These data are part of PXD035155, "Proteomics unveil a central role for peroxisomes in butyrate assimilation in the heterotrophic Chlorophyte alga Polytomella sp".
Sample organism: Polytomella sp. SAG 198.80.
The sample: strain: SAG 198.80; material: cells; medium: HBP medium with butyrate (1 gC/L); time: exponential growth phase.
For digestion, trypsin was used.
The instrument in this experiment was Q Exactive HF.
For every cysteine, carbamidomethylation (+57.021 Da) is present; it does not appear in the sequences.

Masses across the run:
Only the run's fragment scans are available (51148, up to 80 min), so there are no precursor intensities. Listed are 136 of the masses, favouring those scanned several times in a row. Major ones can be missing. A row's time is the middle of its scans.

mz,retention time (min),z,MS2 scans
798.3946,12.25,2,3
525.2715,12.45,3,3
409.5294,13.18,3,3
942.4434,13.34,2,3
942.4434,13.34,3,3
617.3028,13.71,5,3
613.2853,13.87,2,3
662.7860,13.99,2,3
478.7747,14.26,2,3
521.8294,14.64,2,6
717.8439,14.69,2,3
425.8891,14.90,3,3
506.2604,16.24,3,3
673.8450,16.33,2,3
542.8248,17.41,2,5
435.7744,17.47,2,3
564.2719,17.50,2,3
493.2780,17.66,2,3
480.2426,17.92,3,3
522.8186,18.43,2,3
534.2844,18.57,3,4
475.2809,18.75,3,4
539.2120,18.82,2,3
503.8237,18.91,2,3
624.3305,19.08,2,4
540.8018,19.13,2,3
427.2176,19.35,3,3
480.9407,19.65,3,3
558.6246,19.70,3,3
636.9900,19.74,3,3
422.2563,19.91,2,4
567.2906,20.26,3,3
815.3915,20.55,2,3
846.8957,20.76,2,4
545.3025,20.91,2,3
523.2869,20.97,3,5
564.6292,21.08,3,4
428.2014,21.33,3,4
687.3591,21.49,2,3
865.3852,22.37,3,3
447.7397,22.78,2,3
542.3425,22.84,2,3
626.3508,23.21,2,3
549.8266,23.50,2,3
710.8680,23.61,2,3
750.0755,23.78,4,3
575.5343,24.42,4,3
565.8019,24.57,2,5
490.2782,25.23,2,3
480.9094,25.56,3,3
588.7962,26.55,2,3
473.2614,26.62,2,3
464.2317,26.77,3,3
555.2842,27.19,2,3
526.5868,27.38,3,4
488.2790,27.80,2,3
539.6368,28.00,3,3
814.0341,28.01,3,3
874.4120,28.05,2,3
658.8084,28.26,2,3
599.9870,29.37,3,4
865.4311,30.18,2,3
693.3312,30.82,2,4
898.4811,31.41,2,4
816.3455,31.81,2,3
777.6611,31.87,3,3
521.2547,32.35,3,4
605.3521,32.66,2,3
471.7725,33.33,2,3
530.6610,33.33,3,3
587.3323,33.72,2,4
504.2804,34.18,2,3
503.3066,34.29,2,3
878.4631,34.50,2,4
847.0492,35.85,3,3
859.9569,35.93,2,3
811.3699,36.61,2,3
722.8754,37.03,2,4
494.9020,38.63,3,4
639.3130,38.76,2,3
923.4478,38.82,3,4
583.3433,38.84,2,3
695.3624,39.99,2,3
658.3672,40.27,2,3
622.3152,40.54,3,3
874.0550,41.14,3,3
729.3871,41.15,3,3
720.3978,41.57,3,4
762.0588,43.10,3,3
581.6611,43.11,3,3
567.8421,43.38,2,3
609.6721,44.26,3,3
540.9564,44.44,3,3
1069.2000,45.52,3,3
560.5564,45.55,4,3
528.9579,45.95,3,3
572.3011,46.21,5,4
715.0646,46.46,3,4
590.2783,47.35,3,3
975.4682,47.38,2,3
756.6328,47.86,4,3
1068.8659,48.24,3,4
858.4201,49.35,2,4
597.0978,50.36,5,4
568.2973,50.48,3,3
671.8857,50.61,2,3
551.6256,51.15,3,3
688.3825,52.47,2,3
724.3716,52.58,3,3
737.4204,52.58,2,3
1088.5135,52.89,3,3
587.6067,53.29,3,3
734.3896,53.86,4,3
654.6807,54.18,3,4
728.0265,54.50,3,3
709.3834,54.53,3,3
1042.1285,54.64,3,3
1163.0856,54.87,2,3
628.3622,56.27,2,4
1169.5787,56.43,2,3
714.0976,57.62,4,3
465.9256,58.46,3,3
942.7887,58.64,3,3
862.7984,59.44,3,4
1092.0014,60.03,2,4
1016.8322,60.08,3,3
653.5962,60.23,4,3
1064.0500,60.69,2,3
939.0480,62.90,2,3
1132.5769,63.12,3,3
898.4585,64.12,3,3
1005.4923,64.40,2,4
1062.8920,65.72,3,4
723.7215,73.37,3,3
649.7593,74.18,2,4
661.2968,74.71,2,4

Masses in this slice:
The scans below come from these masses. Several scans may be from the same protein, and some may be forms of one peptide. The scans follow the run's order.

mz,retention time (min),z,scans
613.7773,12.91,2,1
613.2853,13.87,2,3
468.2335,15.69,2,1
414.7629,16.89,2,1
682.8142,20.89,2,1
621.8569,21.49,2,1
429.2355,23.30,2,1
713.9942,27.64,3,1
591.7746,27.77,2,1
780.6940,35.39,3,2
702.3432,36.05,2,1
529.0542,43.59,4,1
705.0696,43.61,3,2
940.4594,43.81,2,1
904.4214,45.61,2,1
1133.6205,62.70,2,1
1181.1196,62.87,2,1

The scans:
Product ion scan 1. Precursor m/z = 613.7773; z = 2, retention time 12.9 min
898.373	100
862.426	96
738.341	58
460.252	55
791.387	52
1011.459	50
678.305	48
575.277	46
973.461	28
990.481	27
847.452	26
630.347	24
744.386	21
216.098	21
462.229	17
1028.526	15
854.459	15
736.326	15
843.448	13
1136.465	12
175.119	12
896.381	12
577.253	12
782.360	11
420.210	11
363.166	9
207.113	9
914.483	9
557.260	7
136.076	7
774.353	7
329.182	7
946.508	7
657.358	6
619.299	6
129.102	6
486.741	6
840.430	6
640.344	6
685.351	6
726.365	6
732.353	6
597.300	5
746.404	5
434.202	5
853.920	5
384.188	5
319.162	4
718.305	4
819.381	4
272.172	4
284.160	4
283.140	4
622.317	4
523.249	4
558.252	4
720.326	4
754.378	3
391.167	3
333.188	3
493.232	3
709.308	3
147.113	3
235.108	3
Peak identities: 136.076 [immonium Y] | 175.119 [y1] | 216.098 [b2] | 329.182 [b3] | 460.252 [y4] | 558.252 [y5-NH3] | 575.277 [y5] | 720.326 [y6-H2O] | 738.341 [y6] | 898.373 [y7] | 1011.459 [y8]
Best match: TNLCYN(+0.98)AVDR (99%)
Source protein: Acetyl-coenzyme A synthetase (PPAR00522_LOCUS11893, A0A6U0VSC6, Polytomella parva)

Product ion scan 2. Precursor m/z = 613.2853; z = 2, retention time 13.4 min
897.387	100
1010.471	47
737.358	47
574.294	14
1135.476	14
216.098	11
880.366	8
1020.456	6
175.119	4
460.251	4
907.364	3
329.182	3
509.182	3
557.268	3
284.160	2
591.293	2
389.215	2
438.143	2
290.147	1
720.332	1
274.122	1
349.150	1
Compared with scan 1, this peptide measures about 0.98 Da lighter. Recurring here: that scan's b2, b3, y1 and y4. Moved by the same mass: scan 1's y5 to 574.294, y6 to 737.358, y7 to 897.387, y8 to 1010.471.
Peak identities: 175.119 [y1] | 216.098 [b2] | 274.122 [internal-LC] | 290.147 [y2] | 329.182 [b3] | 349.150 [internal-YNA] | 389.215 [y3] | 438.143 [internal-CYN] | 460.251 [y4] | 509.182 [internal-CYNA] | 557.268 [y5-NH3] | 574.294 [y5] | 720.332 [y6-NH3] | 737.358 [y6] | 880.366 [y7-NH3] | 897.387 [y7] | 1010.471 [y8]
Best match: TNLCYNAVDR (99%)
Source protein: Acetyl-coenzyme A synthetase (PPAR00522_LOCUS11893, A0A6U0VSC6, Polytomella parva)

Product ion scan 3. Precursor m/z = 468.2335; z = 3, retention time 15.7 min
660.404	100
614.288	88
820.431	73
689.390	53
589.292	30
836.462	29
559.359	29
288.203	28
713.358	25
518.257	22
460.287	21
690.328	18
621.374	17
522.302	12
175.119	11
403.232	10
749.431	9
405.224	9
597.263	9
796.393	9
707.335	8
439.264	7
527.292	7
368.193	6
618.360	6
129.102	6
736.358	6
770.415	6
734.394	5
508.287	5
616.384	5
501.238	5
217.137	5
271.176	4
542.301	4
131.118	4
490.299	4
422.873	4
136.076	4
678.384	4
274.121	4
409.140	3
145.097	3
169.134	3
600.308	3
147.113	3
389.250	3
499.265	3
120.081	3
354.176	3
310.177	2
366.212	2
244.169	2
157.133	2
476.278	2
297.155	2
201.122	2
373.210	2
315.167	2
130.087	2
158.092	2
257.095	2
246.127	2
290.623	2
Peak identities: 158.092 [y1-NH3] | 175.119 [y1] | 271.176 [y2-NH3] | 288.203 [y2] | 403.232 [y3] | 499.265 [b4] | 518.257 [y4] | 589.292 [y5] | 597.263 [b5-NH3] | 614.288 [b5] | 713.358 [b6] | 796.393 [b7-H2O]
Best match: NLRDDVTADDLR (99%)
Source protein: RRM domain-containing protein (PPAR00522_LOCUS6060, A0A7S0UWD7, Polytomella parva)
Likely interfering peptide: LCTVATLR, 2+, precursor 467.26. Ions: 274.121 [b2] | 389.250 [y3] | 460.287 [y4] | 559.359 [y5] | 660.404 [y6] | 820.431 [y7]

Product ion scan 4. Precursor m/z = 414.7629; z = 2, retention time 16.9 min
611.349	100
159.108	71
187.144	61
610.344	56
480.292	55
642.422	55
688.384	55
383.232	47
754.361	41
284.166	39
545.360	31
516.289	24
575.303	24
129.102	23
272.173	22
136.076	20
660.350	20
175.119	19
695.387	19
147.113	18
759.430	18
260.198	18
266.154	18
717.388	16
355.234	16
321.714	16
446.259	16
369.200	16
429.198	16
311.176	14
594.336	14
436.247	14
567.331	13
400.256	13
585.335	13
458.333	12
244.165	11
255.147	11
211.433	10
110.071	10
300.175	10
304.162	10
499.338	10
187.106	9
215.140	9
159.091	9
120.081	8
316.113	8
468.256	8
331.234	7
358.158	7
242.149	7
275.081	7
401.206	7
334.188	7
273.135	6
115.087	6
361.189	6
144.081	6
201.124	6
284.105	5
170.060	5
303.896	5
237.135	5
Peak identities: 129.102 [y1-H2O] | 147.113 [y1] | 187.106 [b2] | 260.198 [y2] | 266.154 [b3-H2O] | 321.714 [y6++] | 458.333 [y4] | 545.360 [y5] | 642.422 [y6]
Best match: SVPSVVIK (90%)
Source protein: Ferredoxin-thioredoxin reductase catalytic chain, chloroplastic (PPAR00522_LOCUS15779, A0A7S0YQ62, Polytomella parva)

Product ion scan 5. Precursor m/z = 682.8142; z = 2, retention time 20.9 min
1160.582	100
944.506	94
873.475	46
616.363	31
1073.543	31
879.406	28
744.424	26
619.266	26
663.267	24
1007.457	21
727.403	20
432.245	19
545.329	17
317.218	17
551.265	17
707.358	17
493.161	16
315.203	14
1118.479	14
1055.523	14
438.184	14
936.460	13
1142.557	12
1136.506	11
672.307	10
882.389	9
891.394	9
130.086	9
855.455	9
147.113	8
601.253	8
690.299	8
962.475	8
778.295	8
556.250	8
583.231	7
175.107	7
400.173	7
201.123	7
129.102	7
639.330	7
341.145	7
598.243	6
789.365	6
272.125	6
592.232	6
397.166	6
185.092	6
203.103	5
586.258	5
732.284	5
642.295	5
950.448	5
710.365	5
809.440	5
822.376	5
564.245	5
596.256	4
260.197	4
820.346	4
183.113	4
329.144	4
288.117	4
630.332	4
Peak identities: 129.102 [y1-H2O] | 130.086 [y1-NH3] | 147.113 [y1] | 201.123 [a2] | 438.184 [y3] | 551.265 [y4] | 707.358 [y6] | 879.406 [y8] | 950.448 [y9] | 1007.457 [y10] | 1136.506 [y11]
Best match: EVEGAGDGVLCMK (99%)
Source protein: Acetyl-coenzyme A synthetase (PPAR00522_LOCUS11893, A0A6U0VSC6, Polytomella parva)

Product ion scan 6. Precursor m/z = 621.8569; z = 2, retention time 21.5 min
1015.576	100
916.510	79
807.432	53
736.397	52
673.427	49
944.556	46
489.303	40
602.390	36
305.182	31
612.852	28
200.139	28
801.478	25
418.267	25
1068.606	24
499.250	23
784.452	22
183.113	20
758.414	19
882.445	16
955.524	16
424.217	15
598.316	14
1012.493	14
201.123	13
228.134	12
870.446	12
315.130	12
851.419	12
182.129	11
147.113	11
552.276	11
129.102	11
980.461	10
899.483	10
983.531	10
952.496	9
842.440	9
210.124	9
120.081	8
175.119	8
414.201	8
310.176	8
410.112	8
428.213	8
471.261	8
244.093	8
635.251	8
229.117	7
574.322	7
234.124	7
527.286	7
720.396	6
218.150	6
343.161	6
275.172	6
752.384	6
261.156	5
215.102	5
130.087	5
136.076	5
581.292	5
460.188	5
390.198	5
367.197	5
Peak identities: 129.102 [y1-H2O] | 130.087 [y1-NH3] | 147.113 [y1] | 200.139 [a2] | 201.123 [y2-NH3] | 210.124 [b2-H2O] | 215.102 [internal-VD] | 218.150 [y2] | 228.134 [b2] | 244.093 [internal-DQ] | 305.182 [y3] | 310.176 [b3-NH3] | 315.130 [internal-DQA] | 343.161 [internal-VDQ] | 414.201 [internal-VDQA] | 418.267 [y4] | 424.217 [b4-H2O] | 428.213 [internal-DQAL] | 489.303 [y5] | 552.276 [b5-H2O] | 602.390 [y6] | 612.852 [p-H2O++] | 673.427 [y7] | 736.397 [b7-H2O] | 784.452 [y8-NH3] | 801.478 [y8] | 807.432 [b8-H2O] | 899.483 [y9-NH3] | 916.510 [y9] | 1015.576 [y10]
Best match: QVVDQALAISAK (99%)
Source protein: Acetyl-coenzyme A synthetase (PPAR00522_LOCUS11893, A0A6U0VSC6, Polytomella parva)

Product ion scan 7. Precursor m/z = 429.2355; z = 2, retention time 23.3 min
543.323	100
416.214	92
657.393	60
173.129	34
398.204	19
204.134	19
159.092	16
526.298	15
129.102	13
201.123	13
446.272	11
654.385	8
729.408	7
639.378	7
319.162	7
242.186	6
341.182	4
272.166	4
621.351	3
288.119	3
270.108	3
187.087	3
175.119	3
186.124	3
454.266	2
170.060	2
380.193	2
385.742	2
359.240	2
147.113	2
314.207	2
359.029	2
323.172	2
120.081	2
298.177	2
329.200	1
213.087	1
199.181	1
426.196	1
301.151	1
Peak identities: 159.092 [immonium W] | 175.119 [y1] | 272.166 [y5++] | 298.177 [internal-PSL] | 359.240 [y3] | 446.272 [y4] | 526.298 [y5-NH3] | 543.323 [y5] | 729.408 [y6]
Best match: GAWPSLAR (99%)
Source protein: Acetyl-coenzyme A synthetase (PPAR00522_LOCUS11893, A0A6U0VSC6, Polytomella parva)

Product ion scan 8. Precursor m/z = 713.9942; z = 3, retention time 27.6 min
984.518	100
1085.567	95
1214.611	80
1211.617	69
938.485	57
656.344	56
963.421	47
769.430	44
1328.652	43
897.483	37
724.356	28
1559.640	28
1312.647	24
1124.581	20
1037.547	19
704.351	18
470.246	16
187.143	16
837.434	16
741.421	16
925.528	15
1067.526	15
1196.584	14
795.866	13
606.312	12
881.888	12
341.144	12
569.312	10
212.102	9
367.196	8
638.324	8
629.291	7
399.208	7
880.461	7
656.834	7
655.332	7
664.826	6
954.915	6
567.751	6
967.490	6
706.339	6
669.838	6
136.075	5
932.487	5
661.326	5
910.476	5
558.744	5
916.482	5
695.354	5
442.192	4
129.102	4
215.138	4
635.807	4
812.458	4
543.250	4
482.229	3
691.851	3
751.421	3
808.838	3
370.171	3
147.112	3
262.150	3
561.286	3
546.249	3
Peak identities: 129.102 [y1-H2O] | 136.075 [immonium Y] | 147.112 [y1] | 187.143 [a2] | 215.138 [b2] | 367.196 [y3] | 629.291 [y5] | 795.866 [y13++] | 881.888 [y15++] | 954.915 [y16-NH3++] | 963.421 [y16++]
Best match: TIYGDHDRFAATYFDGYK (90%)
Source protein: Acetyl-coenzyme A synthetase (PPAR00522_LOCUS11893, A0A6U0VSC6, Polytomella parva)

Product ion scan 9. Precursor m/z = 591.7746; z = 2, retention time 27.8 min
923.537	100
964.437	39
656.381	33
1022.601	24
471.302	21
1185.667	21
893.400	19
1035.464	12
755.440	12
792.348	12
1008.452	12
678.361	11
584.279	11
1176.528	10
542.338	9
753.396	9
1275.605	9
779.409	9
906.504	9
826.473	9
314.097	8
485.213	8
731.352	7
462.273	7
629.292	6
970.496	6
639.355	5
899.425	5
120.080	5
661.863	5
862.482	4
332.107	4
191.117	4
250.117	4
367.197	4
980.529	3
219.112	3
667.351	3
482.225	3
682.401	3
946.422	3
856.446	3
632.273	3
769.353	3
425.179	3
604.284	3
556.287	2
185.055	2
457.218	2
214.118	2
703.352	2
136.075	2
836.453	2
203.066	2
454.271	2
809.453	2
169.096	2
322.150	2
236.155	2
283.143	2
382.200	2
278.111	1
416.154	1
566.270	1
Peak identities: 120.080 [immonium F] | 136.075 [immonium Y] | 191.117 [a2] | 219.112 [b2] | 367.197 [y3] | 482.225 [y4] | 629.292 [y5] | 792.348 [y6] | 893.400 [y7] | 946.422 [y8-H2O] | 964.437 [y8] | 1035.464 [y9]
Best match: FAATYFDGYK (99%)
Source protein: Acetyl-coenzyme A synthetase (PPAR00522_LOCUS11893, A0A6U0VSC6, Polytomella parva)

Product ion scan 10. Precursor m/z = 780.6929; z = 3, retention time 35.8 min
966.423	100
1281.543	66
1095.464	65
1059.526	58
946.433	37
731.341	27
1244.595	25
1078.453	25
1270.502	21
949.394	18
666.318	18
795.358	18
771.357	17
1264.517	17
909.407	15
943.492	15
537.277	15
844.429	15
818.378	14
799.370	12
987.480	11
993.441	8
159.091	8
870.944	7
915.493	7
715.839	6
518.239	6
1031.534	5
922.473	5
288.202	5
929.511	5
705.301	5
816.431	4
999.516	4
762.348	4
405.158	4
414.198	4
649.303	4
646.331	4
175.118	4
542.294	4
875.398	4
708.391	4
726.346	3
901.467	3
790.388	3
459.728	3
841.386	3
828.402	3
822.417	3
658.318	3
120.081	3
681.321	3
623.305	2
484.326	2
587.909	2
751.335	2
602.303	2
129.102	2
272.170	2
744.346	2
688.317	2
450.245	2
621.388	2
Peak identities: 120.081 [immonium F] | 159.091 [immonium W] | 175.118 [y1] | 405.158 [internal-PCF] | 414.198 [b5] | 450.245 [y3] | 518.239 [internal-PCFI] | 537.277 [y4] | 542.294 [b6] | 623.305 [b11++] | 666.318 [y5] | 762.348 [y12-H2O++] | 771.357 [y12++] | 795.358 [y6] | 799.370 [b8] | 909.407 [y7] | 946.433 [b9] | 949.394 [y8-NH3] | 966.423 [y8] | 1031.534 [a10] | 1059.526 [b10] | 1078.453 [y9-NH3] | 1095.464 [y9] | 1264.517 [y10-NH3] | 1281.543 [y10]
Best match: AGLGDKPCFIWEGNEESFQR (99%)
Source protein: Acetyl-coenzyme A synthetase (PPAR00522_LOCUS11893, A0A6U0VSC6, Polytomella parva)
Likely interfering peptide: RYPNAEIVWSQEEHMNMGAYSHVLPR, 4+, precursor 779.37. Ions: 272.170 [y2] | 484.326 [y4] | 602.303 [b5] | 731.341 [b6] | 844.429 [b7] | 943.492 [b8]

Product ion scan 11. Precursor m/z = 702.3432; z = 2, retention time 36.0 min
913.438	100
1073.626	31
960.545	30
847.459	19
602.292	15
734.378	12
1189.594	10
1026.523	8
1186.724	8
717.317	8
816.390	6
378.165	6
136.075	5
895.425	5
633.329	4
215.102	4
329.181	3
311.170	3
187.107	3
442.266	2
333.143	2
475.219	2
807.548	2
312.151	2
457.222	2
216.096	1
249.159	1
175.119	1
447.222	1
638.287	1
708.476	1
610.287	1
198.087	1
Peak identities: 136.075 [immonium Y] | 175.119 [y1] | 187.107 [a2] | 215.102 [b2] | 378.165 [b3] | 457.222 [y7++] | 475.219 [internal-PVDY] | 602.292 [y4] | 717.317 [y5] | 816.390 [y6] | 895.425 [y7-H2O] | 913.438 [y7] | 1026.523 [y8] | 1189.594 [y9]
Best match: DVYIPVDYYTR (99%)
Source protein: RRM domain-containing protein (PPAR00522_LOCUS6060, A0A7S0UWD7, Polytomella parva)
Likely interfering peptide: NTIIILTSNLGSR, 2+, precursor 701.40. Ions: 216.096 [b2] | 329.181 [b3] | 442.266 [b4] | 633.329 [y6] | 734.378 [y7] | 847.459 [y8] | 960.545 [y9] | 1073.626 [y10]

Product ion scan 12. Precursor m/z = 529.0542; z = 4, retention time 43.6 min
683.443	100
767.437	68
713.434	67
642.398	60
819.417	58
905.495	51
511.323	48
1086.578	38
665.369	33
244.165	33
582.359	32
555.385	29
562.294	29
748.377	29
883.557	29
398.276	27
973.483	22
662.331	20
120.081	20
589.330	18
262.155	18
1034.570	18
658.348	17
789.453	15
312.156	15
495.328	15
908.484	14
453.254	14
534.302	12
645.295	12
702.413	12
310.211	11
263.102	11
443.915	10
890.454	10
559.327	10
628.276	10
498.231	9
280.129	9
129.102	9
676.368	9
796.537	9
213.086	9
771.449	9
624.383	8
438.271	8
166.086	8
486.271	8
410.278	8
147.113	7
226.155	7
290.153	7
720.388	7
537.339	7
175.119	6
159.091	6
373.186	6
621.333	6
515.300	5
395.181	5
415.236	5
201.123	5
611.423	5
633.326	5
Peak identities: 120.081 [immonium F] | 129.102 [y1-H2O] | 147.113 [y1] | 159.091 [immonium W] | 213.086 [internal-PD] | 226.155 [y2-H2O] | 244.165 [y2] | 312.156 [internal-PDV] | 373.186 [internal-GPFA] | 395.181 [internal-HWA] | 398.276 [b4] | 415.236 [internal-IGPF] | 443.915 [y12+++] | 453.254 [y8++] | 495.328 [b5] | 511.323 [y5] | 559.327 [y10++] | 562.294 [internal-PDVIH] | 582.359 [y6] | 624.383 [b6-H2O] | 642.398 [b6] | 665.369 [y12++] | 713.434 [b7] | 748.377 [internal-PDVIHW] | 767.437 [b8-NH3] | 905.495 [y8]
Best match: KVIGPFAAPDVIHWAPGLPK (99%)
Source protein: Acetyl-coenzyme A synthetase (PPAR00522_LOCUS11893, A0A6U0VSC6, Polytomella parva)

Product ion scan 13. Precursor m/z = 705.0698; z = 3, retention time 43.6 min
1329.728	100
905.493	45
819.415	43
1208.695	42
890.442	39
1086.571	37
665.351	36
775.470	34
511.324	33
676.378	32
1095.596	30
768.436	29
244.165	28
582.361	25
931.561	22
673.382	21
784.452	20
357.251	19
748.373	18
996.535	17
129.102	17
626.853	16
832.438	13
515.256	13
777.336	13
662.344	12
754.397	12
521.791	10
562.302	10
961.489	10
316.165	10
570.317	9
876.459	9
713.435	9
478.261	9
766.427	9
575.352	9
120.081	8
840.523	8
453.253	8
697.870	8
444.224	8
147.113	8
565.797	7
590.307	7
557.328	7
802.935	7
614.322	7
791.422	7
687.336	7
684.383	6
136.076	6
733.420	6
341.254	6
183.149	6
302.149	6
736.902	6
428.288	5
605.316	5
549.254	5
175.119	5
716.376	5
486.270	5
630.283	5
Same neutral mass as scan 12, at another charge and at about the same time. The peaks in common include that scan's b7, y1, y2, y5, y6, y8 and y8++.
Peak identities: 120.081 [immonium F] | 129.102 [y1-H2O] | 147.113 [y1] | 244.165 [y2] | 302.149 [internal-GPF] | 316.165 [internal-PFA] | 341.254 [b3] | 357.251 [y3] | 453.253 [y8++] | 511.324 [y5] | 582.361 [y6] | 673.382 [b13++] | 713.435 [b7] | 748.373 [internal-PDVIHW] | 766.427 [b14++] | 768.436 [y7] | 905.493 [y8] | 1208.695 [b12] | 1329.728 [y12]
Best match: KVIGPFAAPDVIHWAPGLPK (99%)
Source protein: Acetyl-coenzyme A synthetase (PPAR00522_LOCUS11893, A0A6U0VSC6, Polytomella parva)

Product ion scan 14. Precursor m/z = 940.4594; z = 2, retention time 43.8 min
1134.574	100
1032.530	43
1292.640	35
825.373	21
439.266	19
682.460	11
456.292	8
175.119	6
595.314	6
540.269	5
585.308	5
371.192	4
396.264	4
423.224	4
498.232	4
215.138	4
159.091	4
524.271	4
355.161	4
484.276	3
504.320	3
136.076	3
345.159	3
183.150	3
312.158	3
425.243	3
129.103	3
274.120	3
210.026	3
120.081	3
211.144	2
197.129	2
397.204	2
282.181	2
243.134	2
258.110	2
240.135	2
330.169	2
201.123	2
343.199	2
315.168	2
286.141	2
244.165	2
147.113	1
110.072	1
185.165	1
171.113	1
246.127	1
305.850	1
Peak identities: no ion series assigned
Best match: not identified

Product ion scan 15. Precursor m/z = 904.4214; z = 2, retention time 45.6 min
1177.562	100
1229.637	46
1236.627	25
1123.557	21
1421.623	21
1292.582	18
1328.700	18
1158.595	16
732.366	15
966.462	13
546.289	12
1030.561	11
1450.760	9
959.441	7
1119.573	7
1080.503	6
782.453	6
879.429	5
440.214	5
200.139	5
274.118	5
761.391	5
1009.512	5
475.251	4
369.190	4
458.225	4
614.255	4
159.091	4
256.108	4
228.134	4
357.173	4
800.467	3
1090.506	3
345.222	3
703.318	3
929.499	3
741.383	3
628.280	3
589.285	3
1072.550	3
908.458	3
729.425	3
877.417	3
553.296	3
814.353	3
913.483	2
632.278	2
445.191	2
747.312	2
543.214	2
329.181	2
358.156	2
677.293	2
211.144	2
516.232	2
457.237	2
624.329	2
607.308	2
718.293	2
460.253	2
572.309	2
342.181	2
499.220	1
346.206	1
Peak identities: 159.091 [immonium W] | 200.139 [y2-H2O] | 256.108 [b2-H2O] | 274.118 [b2] | 329.181 [y3-NH3] | 346.206 [y3] | 358.156 [internal-IED] | 369.190 [b3-H2O] | 440.214 [y7++] | 445.191 [internal-SIED] | 457.237 [y4-H2O] | 458.225 [y4-NH3] | 475.251 [y4] | 546.289 [y5] | 589.285 [y10++] | 632.278 [internal-PNSFW] | 703.318 [internal-PNSFWA] | 732.366 [y6] | 879.429 [y7] | 966.462 [y8] | 1080.503 [y9] | 1177.562 [y10] | 1292.582 [y11] | 1421.623 [y12]
Best match: WSIEDPNSFWAEQAK (99%)
Source protein: Acetyl-coenzyme A synthetase (PPAR00522_LOCUS11893, A0A6U0VSC6, Polytomella parva)

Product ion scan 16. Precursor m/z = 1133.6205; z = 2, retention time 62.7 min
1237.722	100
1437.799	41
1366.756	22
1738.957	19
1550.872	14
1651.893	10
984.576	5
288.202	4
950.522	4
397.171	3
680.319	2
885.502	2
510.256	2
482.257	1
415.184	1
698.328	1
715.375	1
Peak identities: 288.202 [y2] | 397.171 [b4-H2O] | 415.184 [b4] | 510.256 [b5-H2O] | 698.328 [b7-H2O] | 885.502 [y7] | 984.576 [y8] | 1237.722 [y11] | 1366.756 [y12] | 1437.799 [y13] | 1550.872 [y14] | 1651.893 [y15] | 1738.957 [y16]
Best match: ELGDISTLAEPGVVQQLIDLR (90%)
Source protein: Acetyl-coenzyme A synthetase (PPAR00522_LOCUS11893, A0A6U0VSC6, Polytomella parva)

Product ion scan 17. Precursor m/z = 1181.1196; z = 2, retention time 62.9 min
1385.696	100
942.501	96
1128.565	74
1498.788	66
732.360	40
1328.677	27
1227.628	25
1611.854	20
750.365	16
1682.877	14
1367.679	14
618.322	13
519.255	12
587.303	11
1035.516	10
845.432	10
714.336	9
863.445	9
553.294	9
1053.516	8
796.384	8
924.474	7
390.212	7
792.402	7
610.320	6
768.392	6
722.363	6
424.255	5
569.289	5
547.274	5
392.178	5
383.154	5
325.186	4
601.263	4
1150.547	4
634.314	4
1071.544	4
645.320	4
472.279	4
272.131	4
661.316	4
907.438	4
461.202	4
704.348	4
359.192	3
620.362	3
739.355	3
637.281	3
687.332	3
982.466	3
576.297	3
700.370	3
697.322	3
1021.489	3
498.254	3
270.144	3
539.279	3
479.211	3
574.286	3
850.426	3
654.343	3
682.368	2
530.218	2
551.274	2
Peak identities: 325.186 [internal-PIN] | 359.192 [internal-SSLA] | 390.212 [y3] | 392.178 [b3] | 424.255 [internal-PINV] | 461.202 [b4-H2O] | 479.211 [b4] | 519.255 [y4] | 553.294 [internal-PINVE] | 610.320 [internal-PINVEG] | 618.322 [y5] | 661.316 [b6-H2O] | 722.363 [a7] | 732.360 [y6] | 750.365 [b7] | 845.432 [b8-H2O] | 863.445 [b8] | 942.501 [y8] | 1071.544 [y9] | 1128.565 [y10] | 1227.628 [y11] | 1328.677 [y12] | 1367.679 [y13-H2O] | 1385.696 [y13] | 1498.788 [y14] | 1611.854 [y15]
Best match: YDLSSLAILGTVGEPINVEGWK (99%)
Source protein: Acetyl-coenzyme A synthetase (PPAR00522_LOCUS11893, A0A6U0VSC6, Polytomella parva)

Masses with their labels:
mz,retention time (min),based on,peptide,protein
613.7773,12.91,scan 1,TNLCYN(+0.98)AVDR,Acetyl-coenzyme A synthetase (A0A6U0VSC6)
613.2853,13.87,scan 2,TNLCYNAVDR,Acetyl-coenzyme A synthetase (A0A6U0VSC6)
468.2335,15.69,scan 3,NLRDDVTADDLR,RRM domain-containing protein (A0A7S0UWD7)
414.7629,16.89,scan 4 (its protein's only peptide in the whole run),SVPSVVIK,"Ferredoxin-thioredoxin reductase catalytic chain, chloroplastic (A0A7S0YQ62) (rests on one peptide)"
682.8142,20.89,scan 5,EVEGAGDGVLCMK,Acetyl-coenzyme A synthetase (A0A6U0VSC6)
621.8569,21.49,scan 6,QVVDQALAISAK,Acetyl-coenzyme A synthetase (A0A6U0VSC6)
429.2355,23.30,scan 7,GAWPSLAR,Acetyl-coenzyme A synthetase (A0A6U0VSC6)
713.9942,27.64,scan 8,TIYGDHDRFAATYFDGYK,Acetyl-coenzyme A synthetase (A0A6U0VSC6)
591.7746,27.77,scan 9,FAATYFDGYK,Acetyl-coenzyme A synthetase (A0A6U0VSC6)
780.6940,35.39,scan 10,AGLGDKPCFIWEGNEESFQR,Acetyl-coenzyme A synthetase (A0A6U0VSC6)
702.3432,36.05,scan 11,DVYIPVDYYTR,RRM domain-containing protein (A0A7S0UWD7)
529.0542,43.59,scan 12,KVIGPFAAPDVIHWAPGLPK,Acetyl-coenzyme A synthetase (A0A6U0VSC6)
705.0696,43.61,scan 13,KVIGPFAAPDVIHWAPGLPK,Acetyl-coenzyme A synthetase (A0A6U0VSC6)
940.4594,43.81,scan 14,unlabelled,-
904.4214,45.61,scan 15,WSIEDPNSFWAEQAK,Acetyl-coenzyme A synthetase (A0A6U0VSC6)
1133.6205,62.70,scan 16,ELGDISTLAEPGVVQQLIDLR,Acetyl-coenzyme A synthetase (A0A6U0VSC6)
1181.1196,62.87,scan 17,YDLSSLAILGTVGEPINVEGWK,Acetyl-coenzyme A synthetase (A0A6U0VSC6)

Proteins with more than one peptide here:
- Scans 1, 2, 5, 6, 7, 8, 9, 10, 12, 13, 15, 16 and 17: 11 peptides of Acetyl-coenzyme A synthetase (PPAR00522_LOCUS11893, A0A6U0VSC6, Polytomella parva). These scans cover residues 41-55, 89-98, 102-121, 215-226, 395-416, 477-515, 607-626 and 647-667 of its 669 residues.
- Scans 3 and 11: 2 peptides of RRM domain-containing protein (PPAR00522_LOCUS6060, A0A7S0UWD7, Polytomella parva). These scans cover residues 16-27 and 38-48 of its 256 residues.